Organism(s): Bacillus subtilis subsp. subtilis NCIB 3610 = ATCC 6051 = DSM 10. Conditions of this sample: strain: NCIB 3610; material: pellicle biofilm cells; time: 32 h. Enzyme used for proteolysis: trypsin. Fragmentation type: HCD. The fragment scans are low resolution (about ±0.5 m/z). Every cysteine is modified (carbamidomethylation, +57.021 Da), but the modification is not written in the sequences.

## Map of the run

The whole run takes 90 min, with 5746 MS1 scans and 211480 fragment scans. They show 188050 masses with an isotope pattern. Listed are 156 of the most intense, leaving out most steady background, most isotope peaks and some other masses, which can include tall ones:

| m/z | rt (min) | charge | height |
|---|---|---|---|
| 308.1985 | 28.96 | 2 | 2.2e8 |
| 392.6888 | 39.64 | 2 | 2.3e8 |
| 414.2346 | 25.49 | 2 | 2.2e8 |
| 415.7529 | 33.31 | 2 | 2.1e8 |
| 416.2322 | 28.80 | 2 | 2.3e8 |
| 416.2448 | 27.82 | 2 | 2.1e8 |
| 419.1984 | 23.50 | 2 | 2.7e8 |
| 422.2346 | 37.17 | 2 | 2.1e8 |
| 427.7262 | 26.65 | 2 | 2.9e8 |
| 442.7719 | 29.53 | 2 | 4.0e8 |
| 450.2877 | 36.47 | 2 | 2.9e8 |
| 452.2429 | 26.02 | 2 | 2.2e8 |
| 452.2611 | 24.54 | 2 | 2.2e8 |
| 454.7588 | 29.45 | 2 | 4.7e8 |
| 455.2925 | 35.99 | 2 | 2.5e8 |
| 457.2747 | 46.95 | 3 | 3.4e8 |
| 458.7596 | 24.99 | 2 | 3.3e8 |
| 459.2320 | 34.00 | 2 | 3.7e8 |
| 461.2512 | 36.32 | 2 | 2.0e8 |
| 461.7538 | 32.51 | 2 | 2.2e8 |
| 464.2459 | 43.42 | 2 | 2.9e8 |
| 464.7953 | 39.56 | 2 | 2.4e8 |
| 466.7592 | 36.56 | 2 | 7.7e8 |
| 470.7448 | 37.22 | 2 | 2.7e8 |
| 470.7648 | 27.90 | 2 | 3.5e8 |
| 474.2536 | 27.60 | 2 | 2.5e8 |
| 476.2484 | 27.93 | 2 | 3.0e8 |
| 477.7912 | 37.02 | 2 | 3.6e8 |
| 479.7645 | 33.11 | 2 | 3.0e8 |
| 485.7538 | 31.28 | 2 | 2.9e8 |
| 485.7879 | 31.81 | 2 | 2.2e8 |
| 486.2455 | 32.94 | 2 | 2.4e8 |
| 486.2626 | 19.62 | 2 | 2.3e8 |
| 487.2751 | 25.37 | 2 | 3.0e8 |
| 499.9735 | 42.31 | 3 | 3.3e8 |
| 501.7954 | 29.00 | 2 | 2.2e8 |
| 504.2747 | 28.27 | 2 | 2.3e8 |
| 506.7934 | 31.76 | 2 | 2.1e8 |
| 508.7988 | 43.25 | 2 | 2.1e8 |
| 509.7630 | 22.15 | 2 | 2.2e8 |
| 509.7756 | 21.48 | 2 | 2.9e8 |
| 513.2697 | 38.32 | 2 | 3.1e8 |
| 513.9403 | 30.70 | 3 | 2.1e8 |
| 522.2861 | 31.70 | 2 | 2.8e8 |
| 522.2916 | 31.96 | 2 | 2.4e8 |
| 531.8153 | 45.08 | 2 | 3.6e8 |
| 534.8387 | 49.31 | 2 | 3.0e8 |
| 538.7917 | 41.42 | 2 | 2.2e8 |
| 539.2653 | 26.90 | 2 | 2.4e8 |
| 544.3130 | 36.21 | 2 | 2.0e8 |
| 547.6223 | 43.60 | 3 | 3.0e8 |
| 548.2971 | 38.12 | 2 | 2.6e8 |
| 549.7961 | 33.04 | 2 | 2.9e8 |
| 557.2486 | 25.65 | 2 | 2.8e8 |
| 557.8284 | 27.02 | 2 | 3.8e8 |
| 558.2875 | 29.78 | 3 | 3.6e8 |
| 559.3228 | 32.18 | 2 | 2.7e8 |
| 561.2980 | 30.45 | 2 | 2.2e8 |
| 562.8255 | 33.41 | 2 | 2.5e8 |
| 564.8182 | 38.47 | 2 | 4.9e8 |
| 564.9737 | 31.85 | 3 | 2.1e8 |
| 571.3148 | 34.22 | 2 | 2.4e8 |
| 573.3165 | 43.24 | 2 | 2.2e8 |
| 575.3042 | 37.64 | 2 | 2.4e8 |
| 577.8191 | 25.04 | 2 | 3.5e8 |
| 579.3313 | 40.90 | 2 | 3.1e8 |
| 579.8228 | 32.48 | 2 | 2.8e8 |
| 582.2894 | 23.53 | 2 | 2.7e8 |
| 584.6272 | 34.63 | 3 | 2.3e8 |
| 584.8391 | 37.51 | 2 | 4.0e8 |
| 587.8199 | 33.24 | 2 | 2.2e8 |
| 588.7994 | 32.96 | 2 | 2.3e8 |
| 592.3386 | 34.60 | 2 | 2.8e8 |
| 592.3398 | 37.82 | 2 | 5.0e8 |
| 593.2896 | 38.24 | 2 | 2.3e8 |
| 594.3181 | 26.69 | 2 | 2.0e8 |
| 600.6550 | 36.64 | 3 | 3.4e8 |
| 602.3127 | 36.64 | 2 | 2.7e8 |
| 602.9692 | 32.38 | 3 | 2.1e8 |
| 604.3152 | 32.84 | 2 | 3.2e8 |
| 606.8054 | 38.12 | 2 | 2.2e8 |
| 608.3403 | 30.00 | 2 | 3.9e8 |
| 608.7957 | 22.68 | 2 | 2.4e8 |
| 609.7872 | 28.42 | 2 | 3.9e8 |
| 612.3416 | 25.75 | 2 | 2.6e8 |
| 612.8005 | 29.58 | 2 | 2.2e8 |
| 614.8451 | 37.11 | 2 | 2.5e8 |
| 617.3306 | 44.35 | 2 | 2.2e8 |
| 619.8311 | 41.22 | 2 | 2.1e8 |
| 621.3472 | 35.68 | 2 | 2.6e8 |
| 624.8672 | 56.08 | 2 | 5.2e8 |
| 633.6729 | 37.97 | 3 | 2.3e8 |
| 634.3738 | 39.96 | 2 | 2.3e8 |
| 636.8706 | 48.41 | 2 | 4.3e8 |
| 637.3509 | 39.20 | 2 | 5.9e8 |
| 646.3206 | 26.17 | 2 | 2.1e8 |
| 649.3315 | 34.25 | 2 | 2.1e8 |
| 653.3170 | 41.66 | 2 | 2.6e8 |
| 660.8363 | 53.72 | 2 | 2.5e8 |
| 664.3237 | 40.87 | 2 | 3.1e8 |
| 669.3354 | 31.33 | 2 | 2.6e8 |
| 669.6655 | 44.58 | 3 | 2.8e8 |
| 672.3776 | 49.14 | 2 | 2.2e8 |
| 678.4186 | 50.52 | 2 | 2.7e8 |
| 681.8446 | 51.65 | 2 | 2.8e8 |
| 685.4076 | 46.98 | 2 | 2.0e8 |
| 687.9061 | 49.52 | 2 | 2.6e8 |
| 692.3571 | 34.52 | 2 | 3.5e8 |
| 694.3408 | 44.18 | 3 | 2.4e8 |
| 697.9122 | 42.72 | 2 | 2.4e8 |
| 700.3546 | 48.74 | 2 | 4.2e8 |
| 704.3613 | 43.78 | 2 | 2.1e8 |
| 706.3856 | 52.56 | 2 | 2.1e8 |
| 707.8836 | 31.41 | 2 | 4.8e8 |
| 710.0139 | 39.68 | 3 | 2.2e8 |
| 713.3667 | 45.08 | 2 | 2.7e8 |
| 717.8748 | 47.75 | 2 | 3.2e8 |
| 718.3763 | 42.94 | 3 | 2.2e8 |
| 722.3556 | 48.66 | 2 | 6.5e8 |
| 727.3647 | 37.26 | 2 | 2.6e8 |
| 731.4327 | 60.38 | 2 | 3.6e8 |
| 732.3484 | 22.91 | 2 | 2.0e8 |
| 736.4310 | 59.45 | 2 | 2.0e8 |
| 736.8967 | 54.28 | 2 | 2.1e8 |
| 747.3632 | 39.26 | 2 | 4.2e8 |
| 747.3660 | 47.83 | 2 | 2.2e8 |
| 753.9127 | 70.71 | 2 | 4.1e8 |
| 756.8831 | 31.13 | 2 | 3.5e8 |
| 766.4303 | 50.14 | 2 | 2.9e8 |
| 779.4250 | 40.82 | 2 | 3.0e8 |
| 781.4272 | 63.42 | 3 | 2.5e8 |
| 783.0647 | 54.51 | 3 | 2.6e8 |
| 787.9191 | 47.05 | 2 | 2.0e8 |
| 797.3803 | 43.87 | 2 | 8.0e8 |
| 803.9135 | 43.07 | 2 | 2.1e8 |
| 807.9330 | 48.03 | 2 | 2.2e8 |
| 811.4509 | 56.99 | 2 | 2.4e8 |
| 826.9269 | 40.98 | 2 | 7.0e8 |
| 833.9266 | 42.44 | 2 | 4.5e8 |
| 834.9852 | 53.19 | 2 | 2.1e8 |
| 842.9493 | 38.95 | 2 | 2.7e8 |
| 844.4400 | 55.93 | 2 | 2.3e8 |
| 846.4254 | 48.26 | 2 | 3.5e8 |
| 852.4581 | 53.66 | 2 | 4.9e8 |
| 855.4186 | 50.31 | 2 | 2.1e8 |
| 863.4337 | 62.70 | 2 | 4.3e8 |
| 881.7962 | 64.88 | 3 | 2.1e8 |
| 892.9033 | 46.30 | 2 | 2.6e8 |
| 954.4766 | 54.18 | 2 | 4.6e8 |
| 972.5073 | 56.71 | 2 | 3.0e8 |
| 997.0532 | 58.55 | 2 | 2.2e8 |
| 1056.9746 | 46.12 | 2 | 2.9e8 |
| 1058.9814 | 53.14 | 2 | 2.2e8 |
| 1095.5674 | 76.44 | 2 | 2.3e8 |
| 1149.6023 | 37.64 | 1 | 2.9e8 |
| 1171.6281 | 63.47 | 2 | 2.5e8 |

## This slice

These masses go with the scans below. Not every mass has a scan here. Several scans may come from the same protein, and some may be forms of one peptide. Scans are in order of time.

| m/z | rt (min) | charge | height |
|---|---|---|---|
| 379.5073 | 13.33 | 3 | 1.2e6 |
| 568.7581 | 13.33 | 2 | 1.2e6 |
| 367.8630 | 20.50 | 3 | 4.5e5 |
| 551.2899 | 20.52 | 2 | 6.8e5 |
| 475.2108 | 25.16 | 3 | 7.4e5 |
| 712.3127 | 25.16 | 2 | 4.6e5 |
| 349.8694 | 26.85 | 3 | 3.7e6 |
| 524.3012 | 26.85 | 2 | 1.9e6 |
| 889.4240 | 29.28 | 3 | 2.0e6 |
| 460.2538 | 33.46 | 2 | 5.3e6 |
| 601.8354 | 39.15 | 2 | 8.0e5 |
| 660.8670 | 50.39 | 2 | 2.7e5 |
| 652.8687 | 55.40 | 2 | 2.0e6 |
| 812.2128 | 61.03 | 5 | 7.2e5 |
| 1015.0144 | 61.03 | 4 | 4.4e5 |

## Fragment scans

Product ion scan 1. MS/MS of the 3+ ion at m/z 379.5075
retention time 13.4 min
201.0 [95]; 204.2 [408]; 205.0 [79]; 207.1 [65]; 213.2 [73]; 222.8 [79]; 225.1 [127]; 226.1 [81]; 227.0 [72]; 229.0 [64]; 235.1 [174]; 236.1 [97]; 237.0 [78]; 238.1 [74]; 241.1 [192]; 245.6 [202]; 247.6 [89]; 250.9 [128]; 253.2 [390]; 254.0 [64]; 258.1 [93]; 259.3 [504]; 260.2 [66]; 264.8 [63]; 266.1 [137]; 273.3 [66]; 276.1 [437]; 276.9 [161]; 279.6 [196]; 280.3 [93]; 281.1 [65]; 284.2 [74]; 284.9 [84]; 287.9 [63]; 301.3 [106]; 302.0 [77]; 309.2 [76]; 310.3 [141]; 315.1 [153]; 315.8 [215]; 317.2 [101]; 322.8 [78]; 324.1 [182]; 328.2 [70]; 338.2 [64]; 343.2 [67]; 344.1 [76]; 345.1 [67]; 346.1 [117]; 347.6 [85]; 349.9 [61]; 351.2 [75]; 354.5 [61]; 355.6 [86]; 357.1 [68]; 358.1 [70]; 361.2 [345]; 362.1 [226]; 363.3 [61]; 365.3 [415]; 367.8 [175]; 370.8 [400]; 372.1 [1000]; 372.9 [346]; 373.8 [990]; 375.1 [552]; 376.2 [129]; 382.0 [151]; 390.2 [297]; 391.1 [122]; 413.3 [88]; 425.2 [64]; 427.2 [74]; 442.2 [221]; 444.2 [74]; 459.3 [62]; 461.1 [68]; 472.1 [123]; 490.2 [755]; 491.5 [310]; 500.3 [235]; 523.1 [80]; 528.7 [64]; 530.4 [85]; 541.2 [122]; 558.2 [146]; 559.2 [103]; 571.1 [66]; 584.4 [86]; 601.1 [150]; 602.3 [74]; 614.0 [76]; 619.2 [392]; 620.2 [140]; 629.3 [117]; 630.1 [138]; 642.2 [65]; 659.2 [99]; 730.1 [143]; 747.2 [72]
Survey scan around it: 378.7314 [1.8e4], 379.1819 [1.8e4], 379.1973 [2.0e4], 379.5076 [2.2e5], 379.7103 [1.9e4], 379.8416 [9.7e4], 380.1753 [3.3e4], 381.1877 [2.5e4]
Annotated peaks: 276.1 = y2 +TR; 375.1 = y3 +V; 490.2 = y4 +D; 245.6 = y4++; 619.2 = y5 +E; 310.3 = y5++; 747.2 = y6 +Q; 500.3 = y8++ +DH; 253.2 = b2 +HD; 390.2 = b3 +H; 324.1 = b5++ +QE; 258.1 = y2-H2O; 372.1 = b3-H2O; 225.1 = a2; 373.8 = precursor-H2O+++; 376.2 = y3 isotope; 620.2 = y5 isotope
Top candidate: HDHQEDVTR [99%]

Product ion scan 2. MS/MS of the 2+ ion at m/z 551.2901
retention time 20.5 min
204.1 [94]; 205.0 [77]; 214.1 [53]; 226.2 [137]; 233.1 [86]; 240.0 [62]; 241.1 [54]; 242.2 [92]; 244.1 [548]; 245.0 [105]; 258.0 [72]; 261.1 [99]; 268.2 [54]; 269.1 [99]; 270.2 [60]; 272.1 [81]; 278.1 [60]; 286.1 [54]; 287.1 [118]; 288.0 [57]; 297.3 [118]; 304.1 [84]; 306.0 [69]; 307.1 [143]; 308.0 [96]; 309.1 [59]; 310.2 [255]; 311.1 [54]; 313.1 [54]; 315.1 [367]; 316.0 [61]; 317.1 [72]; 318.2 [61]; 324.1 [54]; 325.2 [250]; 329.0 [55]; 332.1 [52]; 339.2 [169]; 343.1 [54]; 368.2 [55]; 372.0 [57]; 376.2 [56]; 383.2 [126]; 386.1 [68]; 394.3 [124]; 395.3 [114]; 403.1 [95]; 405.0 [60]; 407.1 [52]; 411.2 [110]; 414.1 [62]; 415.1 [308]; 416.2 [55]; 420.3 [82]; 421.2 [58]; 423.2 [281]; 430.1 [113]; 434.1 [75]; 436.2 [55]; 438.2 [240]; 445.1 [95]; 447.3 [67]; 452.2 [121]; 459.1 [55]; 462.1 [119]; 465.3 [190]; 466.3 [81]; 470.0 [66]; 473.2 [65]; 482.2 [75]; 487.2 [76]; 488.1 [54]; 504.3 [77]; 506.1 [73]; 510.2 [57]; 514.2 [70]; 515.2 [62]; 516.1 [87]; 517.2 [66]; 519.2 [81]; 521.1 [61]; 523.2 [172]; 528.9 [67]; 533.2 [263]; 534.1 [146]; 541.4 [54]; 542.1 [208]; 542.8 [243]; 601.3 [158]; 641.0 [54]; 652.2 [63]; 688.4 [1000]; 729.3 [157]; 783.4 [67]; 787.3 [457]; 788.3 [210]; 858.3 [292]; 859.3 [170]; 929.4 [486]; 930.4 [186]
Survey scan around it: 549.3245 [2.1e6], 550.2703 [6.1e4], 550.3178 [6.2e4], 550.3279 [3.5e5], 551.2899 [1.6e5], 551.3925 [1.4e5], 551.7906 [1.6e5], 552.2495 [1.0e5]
Annotated peaks: 278.1 = y2 +MK; 415.1 = y3 +H; 514.2 = y4 +V; 601.3 = y5 +S; 688.4 = y6 +S; 787.3 = y7 +V; 394.3 = y7++; 858.3 = y8 +A; 929.4 = y9 +A; 465.3 = y9++; 244.1 = b3 +TAA; 315.1 = b4 +A; 414.1 = b5 +V; 287.1 = a4; 473.2 = a6; 542.1 = precursor-H2O++; 416.2 = y3 isotope; 788.3 = y7 isotope; 859.3 = y8 isotope; 930.4 = y9 isotope
Top candidate: TAAAVSSVHMK [99%]

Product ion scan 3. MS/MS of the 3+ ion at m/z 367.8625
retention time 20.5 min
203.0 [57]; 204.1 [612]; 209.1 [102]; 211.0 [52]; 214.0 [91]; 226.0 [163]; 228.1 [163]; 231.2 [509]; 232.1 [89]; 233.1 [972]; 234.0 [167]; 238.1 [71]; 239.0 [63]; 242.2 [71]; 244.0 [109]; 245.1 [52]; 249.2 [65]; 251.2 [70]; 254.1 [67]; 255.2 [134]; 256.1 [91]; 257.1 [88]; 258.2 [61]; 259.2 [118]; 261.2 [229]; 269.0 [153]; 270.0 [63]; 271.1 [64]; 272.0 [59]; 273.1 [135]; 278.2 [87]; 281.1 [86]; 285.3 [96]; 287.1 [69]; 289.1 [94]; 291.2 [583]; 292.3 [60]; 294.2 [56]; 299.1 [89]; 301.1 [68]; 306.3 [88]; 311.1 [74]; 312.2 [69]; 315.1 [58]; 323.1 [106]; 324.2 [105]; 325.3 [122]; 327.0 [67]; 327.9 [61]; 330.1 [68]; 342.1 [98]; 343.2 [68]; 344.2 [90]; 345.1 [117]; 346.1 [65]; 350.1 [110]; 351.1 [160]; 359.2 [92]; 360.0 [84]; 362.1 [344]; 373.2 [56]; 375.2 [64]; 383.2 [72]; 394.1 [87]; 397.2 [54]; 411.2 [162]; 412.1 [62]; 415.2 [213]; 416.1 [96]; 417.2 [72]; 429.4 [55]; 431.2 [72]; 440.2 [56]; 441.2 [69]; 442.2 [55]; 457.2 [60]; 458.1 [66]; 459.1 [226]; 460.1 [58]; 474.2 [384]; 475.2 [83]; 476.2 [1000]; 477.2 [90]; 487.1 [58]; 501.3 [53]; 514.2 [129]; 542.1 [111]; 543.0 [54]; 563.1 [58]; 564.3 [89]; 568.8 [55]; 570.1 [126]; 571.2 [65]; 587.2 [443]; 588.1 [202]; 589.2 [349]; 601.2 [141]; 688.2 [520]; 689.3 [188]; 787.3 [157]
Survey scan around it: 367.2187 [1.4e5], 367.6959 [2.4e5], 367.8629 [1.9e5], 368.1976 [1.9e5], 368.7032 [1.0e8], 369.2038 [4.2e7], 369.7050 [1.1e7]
Same neutral mass as scan 2, at another charge and at about the same time. The peaks in common include that scan's b4, y2, y3, y4, y5, y6, y7 and y7++.
Annotated peaks: 278.2 = y2 +MK; 415.2 = y3 +H; 514.2 = y4 +V; 601.2 = y5 +S; 301.1 = y5++; 688.2 = y6 +S; 345.1 = y6++; 787.3 = y7 +V; 394.1 = y7++; 244.0 = b3 +TAA; 315.1 = b4 +A; 344.2 = b8++; 226.0 = b3-H2O; 362.1 = precursor-H2O+++; 689.3 = y6 isotope
Top candidate: TAAAVSSVHMK [98%]

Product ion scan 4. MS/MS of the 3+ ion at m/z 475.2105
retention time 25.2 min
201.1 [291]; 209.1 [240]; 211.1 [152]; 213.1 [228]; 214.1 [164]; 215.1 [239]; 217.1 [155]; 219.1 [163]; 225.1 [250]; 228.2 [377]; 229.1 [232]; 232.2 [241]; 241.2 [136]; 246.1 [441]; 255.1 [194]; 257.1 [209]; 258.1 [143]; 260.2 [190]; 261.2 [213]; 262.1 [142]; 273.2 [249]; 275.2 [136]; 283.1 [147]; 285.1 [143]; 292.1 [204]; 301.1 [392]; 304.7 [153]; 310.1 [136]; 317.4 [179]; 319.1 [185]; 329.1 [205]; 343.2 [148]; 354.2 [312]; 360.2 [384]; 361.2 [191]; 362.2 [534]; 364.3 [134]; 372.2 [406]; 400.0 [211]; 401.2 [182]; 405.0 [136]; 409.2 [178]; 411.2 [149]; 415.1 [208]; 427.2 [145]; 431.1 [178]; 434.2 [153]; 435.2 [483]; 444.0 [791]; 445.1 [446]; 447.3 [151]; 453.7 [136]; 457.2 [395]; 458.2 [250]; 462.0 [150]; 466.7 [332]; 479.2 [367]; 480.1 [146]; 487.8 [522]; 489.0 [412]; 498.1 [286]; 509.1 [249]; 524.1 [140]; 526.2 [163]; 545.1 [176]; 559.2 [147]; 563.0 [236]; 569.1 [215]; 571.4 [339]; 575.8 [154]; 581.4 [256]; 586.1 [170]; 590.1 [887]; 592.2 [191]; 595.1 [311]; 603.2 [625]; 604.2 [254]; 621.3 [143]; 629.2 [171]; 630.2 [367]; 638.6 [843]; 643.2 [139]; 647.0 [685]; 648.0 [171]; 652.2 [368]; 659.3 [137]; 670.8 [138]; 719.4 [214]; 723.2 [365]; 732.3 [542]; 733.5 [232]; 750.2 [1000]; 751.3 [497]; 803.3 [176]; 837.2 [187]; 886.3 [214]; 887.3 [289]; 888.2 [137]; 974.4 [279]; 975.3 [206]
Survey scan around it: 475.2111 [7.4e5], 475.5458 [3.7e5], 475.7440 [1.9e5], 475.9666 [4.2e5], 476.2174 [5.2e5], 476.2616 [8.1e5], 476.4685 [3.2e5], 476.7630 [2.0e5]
Annotated peaks: 232.2 = y2 +GR; 360.2 = y3 +Q; 603.2 = y5 +NE; 750.2 = y6 +F; 887.3 = y7 +H; 444.0 = y7++; 974.4 = y8 +S; 487.8 = y8++; 590.1 = y10++ +GF; 647.0 = y11++ +N; 246.1 = b2 +MN; 411.2 = b7++; 285.1 = b3-H2O; 604.2 = y5 isotope; 751.3 = y6 isotope; 888.2 = y7 isotope; 975.3 = y8 isotope
Top candidate: MNGFSHFNEQGR [99%]

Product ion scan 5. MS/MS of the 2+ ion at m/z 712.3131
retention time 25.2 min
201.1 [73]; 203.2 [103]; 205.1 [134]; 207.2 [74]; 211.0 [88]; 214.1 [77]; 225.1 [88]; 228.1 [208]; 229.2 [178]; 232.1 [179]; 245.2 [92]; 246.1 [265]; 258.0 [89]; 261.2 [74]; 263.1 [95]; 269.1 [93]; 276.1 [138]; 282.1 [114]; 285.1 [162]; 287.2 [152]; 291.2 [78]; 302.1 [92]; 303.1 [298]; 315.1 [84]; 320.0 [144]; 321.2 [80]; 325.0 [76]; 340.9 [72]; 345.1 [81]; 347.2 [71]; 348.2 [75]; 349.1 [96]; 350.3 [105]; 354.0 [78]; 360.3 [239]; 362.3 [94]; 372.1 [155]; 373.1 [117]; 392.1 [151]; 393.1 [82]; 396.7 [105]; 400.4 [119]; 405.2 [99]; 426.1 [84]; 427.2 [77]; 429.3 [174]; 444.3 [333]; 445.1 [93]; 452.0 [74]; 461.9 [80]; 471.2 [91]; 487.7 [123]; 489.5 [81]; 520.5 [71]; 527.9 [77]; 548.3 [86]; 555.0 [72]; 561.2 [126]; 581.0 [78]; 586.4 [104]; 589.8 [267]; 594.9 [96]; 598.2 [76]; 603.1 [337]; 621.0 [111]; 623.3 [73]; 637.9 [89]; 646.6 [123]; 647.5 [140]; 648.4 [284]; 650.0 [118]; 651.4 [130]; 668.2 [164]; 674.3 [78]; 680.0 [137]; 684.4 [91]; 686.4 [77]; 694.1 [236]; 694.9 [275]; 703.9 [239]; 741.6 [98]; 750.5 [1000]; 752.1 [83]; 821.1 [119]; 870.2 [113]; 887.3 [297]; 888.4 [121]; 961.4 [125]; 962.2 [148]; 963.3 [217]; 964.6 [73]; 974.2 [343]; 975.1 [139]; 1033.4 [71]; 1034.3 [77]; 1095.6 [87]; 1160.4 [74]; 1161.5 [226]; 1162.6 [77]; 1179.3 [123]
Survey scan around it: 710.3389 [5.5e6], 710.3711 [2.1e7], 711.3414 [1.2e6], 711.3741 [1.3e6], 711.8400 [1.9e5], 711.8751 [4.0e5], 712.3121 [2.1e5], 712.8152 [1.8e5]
Same neutral mass as scan 4, at another charge and at about the same time. The peaks in common include scan 4's y2, y3, y5, y6, y7, y7++, y8 and y10++.
Annotated peaks: 232.1 = y2 +GR; 360.3 = y3 +Q; 603.1 = y5 +NE; 750.5 = y6 +F; 887.3 = y7 +H; 444.3 = y7++; 974.2 = y8 +S; 561.2 = y9++ +F; 589.8 = y10++ +G; 246.1 = b2 +MN; 303.1 = b3 +G; 674.3 = b6 +FSH; 214.1 = y2-H2O; 471.2 = y4-H2O; 1160.4 = y10-H2O; 228.1 = b2-H2O; 285.1 = b3-H2O; 888.4 = y7 isotope; 975.1 = y8 isotope
Top candidate: MNGFSHFNEQGR [99%]

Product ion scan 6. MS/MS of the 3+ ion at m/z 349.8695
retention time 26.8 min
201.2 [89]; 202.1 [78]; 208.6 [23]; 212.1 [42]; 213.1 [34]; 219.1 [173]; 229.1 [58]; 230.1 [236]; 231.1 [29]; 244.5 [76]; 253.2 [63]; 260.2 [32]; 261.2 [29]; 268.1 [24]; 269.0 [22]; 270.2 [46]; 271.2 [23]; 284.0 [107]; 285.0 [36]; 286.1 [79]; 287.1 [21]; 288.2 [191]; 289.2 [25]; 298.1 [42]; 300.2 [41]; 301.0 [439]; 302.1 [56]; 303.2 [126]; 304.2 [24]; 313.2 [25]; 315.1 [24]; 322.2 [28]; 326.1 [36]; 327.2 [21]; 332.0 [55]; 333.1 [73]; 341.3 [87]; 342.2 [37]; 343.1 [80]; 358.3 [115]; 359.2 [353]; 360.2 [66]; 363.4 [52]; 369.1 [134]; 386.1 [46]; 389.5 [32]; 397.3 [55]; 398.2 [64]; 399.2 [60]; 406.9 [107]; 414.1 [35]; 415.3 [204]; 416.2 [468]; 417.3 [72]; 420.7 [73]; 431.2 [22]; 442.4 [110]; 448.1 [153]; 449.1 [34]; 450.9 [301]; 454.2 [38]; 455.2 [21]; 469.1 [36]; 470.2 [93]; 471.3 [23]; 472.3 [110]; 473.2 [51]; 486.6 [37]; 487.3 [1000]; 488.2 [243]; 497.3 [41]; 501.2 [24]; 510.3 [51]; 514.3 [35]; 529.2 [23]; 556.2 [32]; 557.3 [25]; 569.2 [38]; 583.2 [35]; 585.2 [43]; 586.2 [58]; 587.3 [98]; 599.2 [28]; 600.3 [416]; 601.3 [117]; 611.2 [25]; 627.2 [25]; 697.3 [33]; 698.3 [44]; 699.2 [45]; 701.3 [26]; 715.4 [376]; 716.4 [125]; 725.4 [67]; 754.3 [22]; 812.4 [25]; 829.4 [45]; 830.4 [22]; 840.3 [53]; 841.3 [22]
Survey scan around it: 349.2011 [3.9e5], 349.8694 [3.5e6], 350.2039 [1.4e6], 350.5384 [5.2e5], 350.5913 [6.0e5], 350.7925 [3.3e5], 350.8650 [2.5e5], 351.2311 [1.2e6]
Annotated peaks: 303.2 = y2 +RK; 416.2 = y3 +L; 487.3 = y4 +A; 600.3 = y5 +L; 715.4 = y6 +D; 358.3 = y6++; 829.4 = y7 +N; 415.3 = y7++; 450.9 = y8++ +A; 219.1 = b2 +FA; 333.1 = b3 +N; 448.1 = b4 +D; 470.2 = y4-NH3; 301.0 = y5++ or y8+++; 442.4 = b8-H2O++ or y8-NH3++; 417.3 = y3 isotope; 449.1 = b4 isotope; 471.3 = y4-NH3 isotope; 488.2 = y4 isotope; 601.3 = y5 isotope; 716.4 = y6 isotope; 830.4 = y7 isotope
Top candidate: FANDLALRK [99%]

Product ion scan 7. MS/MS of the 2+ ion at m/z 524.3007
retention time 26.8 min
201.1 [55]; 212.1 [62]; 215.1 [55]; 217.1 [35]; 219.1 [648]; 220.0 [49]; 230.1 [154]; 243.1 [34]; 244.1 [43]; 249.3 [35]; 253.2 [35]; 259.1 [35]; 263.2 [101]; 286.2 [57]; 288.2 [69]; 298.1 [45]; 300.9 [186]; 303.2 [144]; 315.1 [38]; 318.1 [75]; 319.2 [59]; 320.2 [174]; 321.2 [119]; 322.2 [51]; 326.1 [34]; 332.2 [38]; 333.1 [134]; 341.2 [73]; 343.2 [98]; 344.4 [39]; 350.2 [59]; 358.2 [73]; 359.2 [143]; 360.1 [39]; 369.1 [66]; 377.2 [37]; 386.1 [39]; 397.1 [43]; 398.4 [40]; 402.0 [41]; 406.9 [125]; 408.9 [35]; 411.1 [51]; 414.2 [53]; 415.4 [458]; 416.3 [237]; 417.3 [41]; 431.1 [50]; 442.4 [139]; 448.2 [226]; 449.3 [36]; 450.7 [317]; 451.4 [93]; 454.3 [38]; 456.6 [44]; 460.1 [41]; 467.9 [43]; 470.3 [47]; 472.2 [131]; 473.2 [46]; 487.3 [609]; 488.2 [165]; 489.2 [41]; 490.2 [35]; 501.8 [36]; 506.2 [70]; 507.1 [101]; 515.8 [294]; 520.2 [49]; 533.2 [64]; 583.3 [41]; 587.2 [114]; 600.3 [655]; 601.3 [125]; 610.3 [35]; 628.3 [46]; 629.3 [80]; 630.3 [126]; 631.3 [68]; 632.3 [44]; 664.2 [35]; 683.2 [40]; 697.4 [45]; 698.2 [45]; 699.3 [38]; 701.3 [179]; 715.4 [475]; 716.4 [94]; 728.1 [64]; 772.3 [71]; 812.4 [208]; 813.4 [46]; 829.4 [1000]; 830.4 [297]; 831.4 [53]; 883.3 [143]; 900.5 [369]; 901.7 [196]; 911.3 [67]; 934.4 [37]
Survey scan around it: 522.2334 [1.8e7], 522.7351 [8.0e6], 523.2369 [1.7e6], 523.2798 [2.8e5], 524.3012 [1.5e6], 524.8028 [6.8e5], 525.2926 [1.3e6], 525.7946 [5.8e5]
The same neutral mass as scan 6, in a different charge state and at about the same time. The peaks in common include scan 6's y2, y3, y4, y5, y6, y7, y7++ and y8++.
Annotated peaks: 303.2 = y2 +RK; 416.3 = y3 +L; 487.3 = y4 +A; 600.3 = y5 +L; 300.9 = y5++; 715.4 = y6 +D; 829.4 = y7 +N; 415.4 = y7++; 900.5 = y8 +A; 450.7 = y8++; 219.1 = b2 +FA; 333.1 = b3 +N; 448.2 = b4 +D; 286.2 = y2-NH3; 470.3 = y4-NH3; 583.3 = y5-NH3; 697.4 = y6-H2O; 201.1 = b2-H2O; 315.1 = b3-H2O; 417.3 = y3 isotope; 449.3 = b4 isotope; 488.2 = y4 isotope; 601.3 = y5 isotope; 716.4 = y6 isotope; 830.4 = y7 isotope; 901.7 = y8 isotope
Top candidate: FANDLALRK [99%]

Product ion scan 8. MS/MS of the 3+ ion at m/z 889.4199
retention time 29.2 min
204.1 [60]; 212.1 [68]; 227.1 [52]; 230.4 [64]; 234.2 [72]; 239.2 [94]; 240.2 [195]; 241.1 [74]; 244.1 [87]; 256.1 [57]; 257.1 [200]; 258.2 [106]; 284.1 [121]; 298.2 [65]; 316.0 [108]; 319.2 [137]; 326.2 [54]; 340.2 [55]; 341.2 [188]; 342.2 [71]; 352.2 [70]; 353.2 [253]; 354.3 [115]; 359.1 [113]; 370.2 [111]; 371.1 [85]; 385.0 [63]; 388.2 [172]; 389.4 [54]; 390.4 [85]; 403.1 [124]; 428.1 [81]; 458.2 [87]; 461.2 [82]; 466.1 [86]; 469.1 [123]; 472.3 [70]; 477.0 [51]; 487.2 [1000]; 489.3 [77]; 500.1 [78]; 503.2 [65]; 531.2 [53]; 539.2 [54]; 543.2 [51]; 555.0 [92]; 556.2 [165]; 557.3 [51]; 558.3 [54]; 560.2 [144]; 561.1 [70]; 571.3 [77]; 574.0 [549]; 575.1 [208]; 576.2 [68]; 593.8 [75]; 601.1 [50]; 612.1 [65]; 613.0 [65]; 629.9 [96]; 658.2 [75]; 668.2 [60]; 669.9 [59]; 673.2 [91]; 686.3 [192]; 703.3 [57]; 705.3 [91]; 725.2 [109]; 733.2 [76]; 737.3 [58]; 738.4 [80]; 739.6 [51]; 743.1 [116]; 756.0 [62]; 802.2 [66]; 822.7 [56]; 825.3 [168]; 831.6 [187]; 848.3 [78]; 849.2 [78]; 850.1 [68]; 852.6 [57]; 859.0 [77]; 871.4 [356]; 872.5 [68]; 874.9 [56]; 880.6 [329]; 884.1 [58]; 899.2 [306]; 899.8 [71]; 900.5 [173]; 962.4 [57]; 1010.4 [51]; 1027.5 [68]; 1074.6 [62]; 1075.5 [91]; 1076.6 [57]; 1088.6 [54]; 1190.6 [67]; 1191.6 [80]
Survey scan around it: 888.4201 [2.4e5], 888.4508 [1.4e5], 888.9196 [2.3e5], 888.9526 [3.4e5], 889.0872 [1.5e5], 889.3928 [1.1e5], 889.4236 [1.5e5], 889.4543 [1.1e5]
Annotated peaks: 560.2 = y5; 673.2 = y6 +L; 802.2 = y7 +E; 899.2 = y8 +P; 1027.5 = y9 +Q; 1190.6 = y10 +Y; 1075.5 = y18++; 257.1 = b2 +KQ; 669.9 = b11++; 738.4 = b12++ +H; 359.1 = y3-NH3; 543.2 = y5-NH3; 239.2 = b2-H2O; 561.1 = y5 isotope
Top candidate: KQFLDEHNNPDHYQPELPSSNR via the M+1 peak [85%]

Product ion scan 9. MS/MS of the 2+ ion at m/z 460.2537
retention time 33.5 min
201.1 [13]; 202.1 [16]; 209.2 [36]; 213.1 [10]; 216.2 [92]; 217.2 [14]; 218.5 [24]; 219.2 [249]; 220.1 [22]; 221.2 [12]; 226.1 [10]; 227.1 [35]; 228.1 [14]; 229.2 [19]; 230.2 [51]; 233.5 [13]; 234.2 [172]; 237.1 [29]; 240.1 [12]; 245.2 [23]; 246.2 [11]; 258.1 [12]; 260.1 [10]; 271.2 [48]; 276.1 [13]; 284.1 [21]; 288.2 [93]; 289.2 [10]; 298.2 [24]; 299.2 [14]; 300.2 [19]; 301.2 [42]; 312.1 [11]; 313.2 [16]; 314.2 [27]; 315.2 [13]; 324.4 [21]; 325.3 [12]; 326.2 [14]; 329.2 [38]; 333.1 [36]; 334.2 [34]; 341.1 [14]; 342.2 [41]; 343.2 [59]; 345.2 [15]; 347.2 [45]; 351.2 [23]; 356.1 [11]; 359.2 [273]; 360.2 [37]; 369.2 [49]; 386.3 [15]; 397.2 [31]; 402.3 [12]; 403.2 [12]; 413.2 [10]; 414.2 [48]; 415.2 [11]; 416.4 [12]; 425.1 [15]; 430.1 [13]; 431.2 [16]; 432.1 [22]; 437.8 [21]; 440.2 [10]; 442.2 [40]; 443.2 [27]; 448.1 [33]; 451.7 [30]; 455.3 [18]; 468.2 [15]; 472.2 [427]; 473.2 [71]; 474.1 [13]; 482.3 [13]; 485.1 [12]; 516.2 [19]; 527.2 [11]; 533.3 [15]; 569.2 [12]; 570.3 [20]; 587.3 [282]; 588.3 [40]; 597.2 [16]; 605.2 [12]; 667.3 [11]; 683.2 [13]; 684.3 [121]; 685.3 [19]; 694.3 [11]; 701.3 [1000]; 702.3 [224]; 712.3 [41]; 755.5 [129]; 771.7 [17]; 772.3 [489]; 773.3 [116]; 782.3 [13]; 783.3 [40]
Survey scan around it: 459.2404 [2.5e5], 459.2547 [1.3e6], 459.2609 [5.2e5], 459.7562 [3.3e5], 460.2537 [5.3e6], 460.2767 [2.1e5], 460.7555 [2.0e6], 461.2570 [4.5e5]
Compared with scan 6, the neutral mass is about 128.09 Da lighter. The peaks in common include scan 6's b2, b3 and b4. Shifted by that mass: scan 6's y3 to 288.2 (y2 here), y4 to 359.2 (y3 here), y5 to 472.2 (y4 here), y6 to 587.3 (y5 here), y7 to 701.3 (y6 here).
Annotated peaks: 288.2 = y2 +LR; 359.2 = y3 +A; 472.2 = y4 +L; 587.3 = y5 +D; 701.3 = y6 +N; 772.3 = y7 +A; 219.2 = b2 +FA; 333.1 = b3 +N; 448.1 = b4 +D; 271.2 = y2-NH3; 684.3 = y6-NH3; 360.2 = y3 isotope; 473.2 = y4 isotope; 588.3 = y5 isotope; 685.3 = y6-NH3 isotope; 702.3 = y6 isotope; 773.3 = y7 isotope
Top candidate: FANDLALR [99%]

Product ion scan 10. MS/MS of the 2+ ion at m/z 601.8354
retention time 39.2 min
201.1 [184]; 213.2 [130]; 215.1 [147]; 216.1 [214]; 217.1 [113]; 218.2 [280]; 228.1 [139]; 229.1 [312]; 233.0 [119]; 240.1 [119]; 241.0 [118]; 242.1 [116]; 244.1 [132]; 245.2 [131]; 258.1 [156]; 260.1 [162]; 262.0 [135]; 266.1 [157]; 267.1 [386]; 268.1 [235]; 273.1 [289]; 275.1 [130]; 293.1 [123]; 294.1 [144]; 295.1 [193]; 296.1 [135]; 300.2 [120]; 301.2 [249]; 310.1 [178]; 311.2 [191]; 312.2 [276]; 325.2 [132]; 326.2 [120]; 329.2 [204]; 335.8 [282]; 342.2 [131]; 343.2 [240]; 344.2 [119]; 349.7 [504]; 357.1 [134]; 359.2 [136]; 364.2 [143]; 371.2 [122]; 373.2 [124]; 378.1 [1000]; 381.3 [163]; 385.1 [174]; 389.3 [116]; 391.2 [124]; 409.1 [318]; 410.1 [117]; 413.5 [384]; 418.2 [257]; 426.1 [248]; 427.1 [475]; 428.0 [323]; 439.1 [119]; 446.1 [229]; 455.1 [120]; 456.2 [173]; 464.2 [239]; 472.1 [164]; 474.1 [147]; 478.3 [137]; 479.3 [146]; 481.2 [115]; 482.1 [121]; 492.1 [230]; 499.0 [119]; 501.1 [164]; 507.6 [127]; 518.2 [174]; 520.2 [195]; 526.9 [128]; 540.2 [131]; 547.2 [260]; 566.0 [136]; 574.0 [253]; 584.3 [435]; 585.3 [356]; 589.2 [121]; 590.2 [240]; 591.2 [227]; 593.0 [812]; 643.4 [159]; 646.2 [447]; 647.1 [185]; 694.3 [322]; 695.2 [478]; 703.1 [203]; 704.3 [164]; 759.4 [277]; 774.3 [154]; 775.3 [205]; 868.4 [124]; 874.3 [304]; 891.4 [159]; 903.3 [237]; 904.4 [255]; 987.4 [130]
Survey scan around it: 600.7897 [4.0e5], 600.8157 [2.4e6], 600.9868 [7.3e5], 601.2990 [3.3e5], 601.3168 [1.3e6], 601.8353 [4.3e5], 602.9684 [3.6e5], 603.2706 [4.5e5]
Annotated peaks: 218.2 = y2 +AK; 418.2 = y4 +TV; 547.2 = y5 +E; 646.2 = y6 +V; 759.4 = y7 +I; 874.3 = y8 +D; 987.4 = y9 +L; 216.1 = b2 +QS; 329.2 = b3 +L; 311.2 = b3-H2O; 312.2 = b3-NH3; 426.1 = b4-H2O; 427.1 = b4-NH3; 540.2 = b5-NH3; 868.4 = b8-H2O; 301.2 = a3; 593.0 = precursor-H2O++; 647.1 = y6 isotope
Top candidate: QSLDIVETVAK [99%]

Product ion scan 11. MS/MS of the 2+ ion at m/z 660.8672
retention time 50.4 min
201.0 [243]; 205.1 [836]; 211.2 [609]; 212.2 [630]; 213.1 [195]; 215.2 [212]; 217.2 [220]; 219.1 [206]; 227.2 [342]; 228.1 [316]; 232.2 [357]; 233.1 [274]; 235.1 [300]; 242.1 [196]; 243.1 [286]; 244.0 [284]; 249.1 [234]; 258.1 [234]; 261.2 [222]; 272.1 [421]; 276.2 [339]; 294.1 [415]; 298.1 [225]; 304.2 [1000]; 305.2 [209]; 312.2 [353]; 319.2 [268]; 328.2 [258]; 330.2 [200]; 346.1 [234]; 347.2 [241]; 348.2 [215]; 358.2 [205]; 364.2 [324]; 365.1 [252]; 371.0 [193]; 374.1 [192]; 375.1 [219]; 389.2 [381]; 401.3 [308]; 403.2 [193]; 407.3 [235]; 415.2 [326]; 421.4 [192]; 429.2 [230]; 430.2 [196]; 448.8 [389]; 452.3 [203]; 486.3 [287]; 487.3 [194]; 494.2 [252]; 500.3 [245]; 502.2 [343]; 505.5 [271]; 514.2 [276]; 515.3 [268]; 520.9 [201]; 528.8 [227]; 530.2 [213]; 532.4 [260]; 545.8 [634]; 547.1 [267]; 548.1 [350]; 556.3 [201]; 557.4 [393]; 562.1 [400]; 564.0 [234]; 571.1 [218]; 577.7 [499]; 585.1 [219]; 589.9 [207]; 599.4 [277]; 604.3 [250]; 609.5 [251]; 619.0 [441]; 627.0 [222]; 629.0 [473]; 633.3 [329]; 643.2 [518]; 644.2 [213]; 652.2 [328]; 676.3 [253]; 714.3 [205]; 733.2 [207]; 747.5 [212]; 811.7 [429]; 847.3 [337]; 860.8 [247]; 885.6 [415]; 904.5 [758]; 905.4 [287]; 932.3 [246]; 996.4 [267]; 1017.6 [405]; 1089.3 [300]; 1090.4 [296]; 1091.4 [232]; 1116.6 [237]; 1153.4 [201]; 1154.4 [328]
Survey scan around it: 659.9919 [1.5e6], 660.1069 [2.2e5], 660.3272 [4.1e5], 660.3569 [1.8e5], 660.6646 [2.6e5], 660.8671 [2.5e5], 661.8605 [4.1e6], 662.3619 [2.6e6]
Annotated peaks: 389.2 = y3 +LEK; 502.2 = y4 +L; 847.3 = y7 +PTF; 904.5 = y8 +G; 1017.6 = y9 +I; 1116.6 = y10 +V; 205.1 = b2 +GM(ox); 304.2 = b3 +V; 276.2 = y2 or a3; 652.2 = precursor-H2O++; 905.4 = y8 isotope
Top candidate: GM(ox)VIGPTFLLEK [98%]

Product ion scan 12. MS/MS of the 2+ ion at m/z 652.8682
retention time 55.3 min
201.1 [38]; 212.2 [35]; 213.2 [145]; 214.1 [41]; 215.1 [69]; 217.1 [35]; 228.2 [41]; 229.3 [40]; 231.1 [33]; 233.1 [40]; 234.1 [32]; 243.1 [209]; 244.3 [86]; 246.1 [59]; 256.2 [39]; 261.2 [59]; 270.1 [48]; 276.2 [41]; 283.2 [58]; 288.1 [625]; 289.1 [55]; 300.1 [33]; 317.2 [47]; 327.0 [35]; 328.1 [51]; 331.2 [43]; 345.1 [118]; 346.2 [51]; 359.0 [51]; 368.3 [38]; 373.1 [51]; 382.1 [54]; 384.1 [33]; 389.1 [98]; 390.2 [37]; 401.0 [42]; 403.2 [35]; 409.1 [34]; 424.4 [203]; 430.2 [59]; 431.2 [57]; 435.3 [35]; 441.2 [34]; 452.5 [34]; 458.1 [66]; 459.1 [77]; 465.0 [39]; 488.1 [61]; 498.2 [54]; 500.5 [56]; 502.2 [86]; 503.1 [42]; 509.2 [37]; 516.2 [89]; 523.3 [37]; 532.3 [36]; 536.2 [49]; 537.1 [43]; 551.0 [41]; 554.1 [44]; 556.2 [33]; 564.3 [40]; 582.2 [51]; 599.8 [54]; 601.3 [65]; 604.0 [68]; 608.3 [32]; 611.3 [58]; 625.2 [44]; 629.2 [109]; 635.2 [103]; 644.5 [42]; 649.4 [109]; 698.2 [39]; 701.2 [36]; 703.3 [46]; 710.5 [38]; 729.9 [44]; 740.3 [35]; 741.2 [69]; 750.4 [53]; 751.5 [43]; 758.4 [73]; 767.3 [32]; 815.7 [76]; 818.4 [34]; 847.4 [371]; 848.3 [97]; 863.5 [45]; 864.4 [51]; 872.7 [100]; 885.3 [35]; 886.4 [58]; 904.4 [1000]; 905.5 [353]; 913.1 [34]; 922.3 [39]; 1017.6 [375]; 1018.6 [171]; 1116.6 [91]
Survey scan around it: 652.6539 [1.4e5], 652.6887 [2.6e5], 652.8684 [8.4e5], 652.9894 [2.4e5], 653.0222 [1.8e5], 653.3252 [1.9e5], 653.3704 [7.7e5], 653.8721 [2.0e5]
Relative to scan 11, the neutral mass is about 16.00 Da lighter. Recurring here: scan 11's y3, y4, y7, y8, y9 and y10. Moved by the same mass: that scan's b3 to 288.1.
Annotated peaks: 276.2 = y2 +EK; 389.1 = y3 +L; 502.2 = y4 +L; 649.4 = y5 +F; 750.4 = y6 +T; 847.4 = y7 +P; 424.4 = y7++; 904.4 = y8 +G; 1017.6 = y9 +I; 1116.6 = y10 +V; 288.1 = b3 +GMV; 458.1 = b5 +IG; 886.4 = y8-H2O; 270.1 = b3-H2O; 430.2 = a5; 390.2 = y3 isotope; 848.3 = y7 isotope; 905.5 = y8 isotope; 1018.6 = y9 isotope
Top candidate: GMVIGPTFLLEK [99%]

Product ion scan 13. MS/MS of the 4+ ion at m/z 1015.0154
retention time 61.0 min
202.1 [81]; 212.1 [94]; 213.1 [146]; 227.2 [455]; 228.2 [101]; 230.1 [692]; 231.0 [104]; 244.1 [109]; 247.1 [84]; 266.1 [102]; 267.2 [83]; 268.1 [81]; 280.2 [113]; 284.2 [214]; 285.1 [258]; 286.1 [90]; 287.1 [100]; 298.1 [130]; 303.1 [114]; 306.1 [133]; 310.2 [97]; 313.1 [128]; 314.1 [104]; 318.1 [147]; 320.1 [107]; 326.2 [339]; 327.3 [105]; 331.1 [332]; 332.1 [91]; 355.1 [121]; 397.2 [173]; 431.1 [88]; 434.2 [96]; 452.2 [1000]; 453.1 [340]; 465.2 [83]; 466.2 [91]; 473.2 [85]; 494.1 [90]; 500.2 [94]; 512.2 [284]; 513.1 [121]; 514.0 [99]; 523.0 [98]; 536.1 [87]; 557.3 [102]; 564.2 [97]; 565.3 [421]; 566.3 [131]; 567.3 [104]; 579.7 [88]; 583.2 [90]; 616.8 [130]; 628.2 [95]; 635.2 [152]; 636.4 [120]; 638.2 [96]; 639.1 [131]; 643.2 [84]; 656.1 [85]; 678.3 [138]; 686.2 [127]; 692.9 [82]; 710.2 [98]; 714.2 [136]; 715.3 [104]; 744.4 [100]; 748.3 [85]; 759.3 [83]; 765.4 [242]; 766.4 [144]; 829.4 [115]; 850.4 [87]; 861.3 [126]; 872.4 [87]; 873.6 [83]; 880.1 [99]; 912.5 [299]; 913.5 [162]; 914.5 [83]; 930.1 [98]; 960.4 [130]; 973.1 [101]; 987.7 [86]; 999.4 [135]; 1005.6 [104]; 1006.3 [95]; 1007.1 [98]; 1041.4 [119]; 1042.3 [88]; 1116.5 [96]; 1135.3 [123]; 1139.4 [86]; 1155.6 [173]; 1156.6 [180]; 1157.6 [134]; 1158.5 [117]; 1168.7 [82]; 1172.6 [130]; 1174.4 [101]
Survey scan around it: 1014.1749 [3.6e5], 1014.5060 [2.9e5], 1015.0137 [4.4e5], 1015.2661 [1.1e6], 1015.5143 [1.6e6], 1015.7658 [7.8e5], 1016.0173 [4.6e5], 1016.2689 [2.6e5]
Annotated peaks: 284.2 = y2 +HK; 355.1 = y3 +A; 452.2 = y4 +P; 565.3 = y5 +L; 678.3 = y6 +I; 765.4 = y7 +S; 912.5 = y8 +F; 1155.6 = y10 +NE; 230.1 = b2 +DN; 331.1 = b3 +T; 266.1 = y2-H2O; 434.2 = y4-H2O; 313.1 = b3-H2O; 638.2 = b6-H2O; 710.2 = b7-NH3; 1174.4 = b11-NH3; 453.1 = y4 isotope; 566.3 = y5 isotope; 766.4 = y7 isotope; 913.5 = y8 isotope
Top candidate: DNTPEVADMAFVLPGAHHTWLVTGITQNEFSILPAHK [99%]

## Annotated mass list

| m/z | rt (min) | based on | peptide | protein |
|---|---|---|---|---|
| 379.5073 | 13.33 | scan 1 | HDHQEDVTR | yfjC |
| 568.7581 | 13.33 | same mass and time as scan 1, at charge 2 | HDHQEDVTR | yfjC |
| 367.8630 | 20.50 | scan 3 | TAAAVSSVHMK | moaC |
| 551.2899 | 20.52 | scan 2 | TAAAVSSVHMK | moaC |
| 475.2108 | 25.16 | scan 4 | MNGFSHFNEQGR | moaC |
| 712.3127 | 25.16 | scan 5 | MNGFSHFNEQGR | moaC |
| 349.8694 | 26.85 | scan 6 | FANDLALRK | yfjC |
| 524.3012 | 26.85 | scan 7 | FANDLALRK | yfjC |
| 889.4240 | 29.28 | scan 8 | KQFLDEHNNPDHYQPELPSSNR via the M+1 peak | yqcG |
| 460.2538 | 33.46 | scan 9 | FANDLALR | yfjC |
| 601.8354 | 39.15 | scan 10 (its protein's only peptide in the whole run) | QSLDIVETVAK | yybS (rests on one peptide) |
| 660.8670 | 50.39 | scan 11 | GM(ox)VIGPTFLLEK | moaC |
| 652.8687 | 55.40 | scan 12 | GMVIGPTFLLEK | moaC |
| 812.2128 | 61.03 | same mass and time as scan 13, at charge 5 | DNTPEVADMAFVLPGAHHTWLVTGITQNEFSILPAHK | yfjC |
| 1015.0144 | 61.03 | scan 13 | DNTPEVADMAFVLPGAHHTWLVTGITQNEFSILPAHK | yfjC |

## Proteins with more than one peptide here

- Scans 1, 6, 7, 9 and 13: 4 peptides of Uncharacterized protein YfjC (yfjC, O31556). These scans cover residues 179-196 and 210-246 of its 255 residues.
- Scans 2, 3, 4, 5, 11 and 12: 3 peptides of Cyclic pyranopterin monophosphate synthase (moaC, O05520). These scans cover residues 1-12, 27-37 and 138-149 of its 170 residues.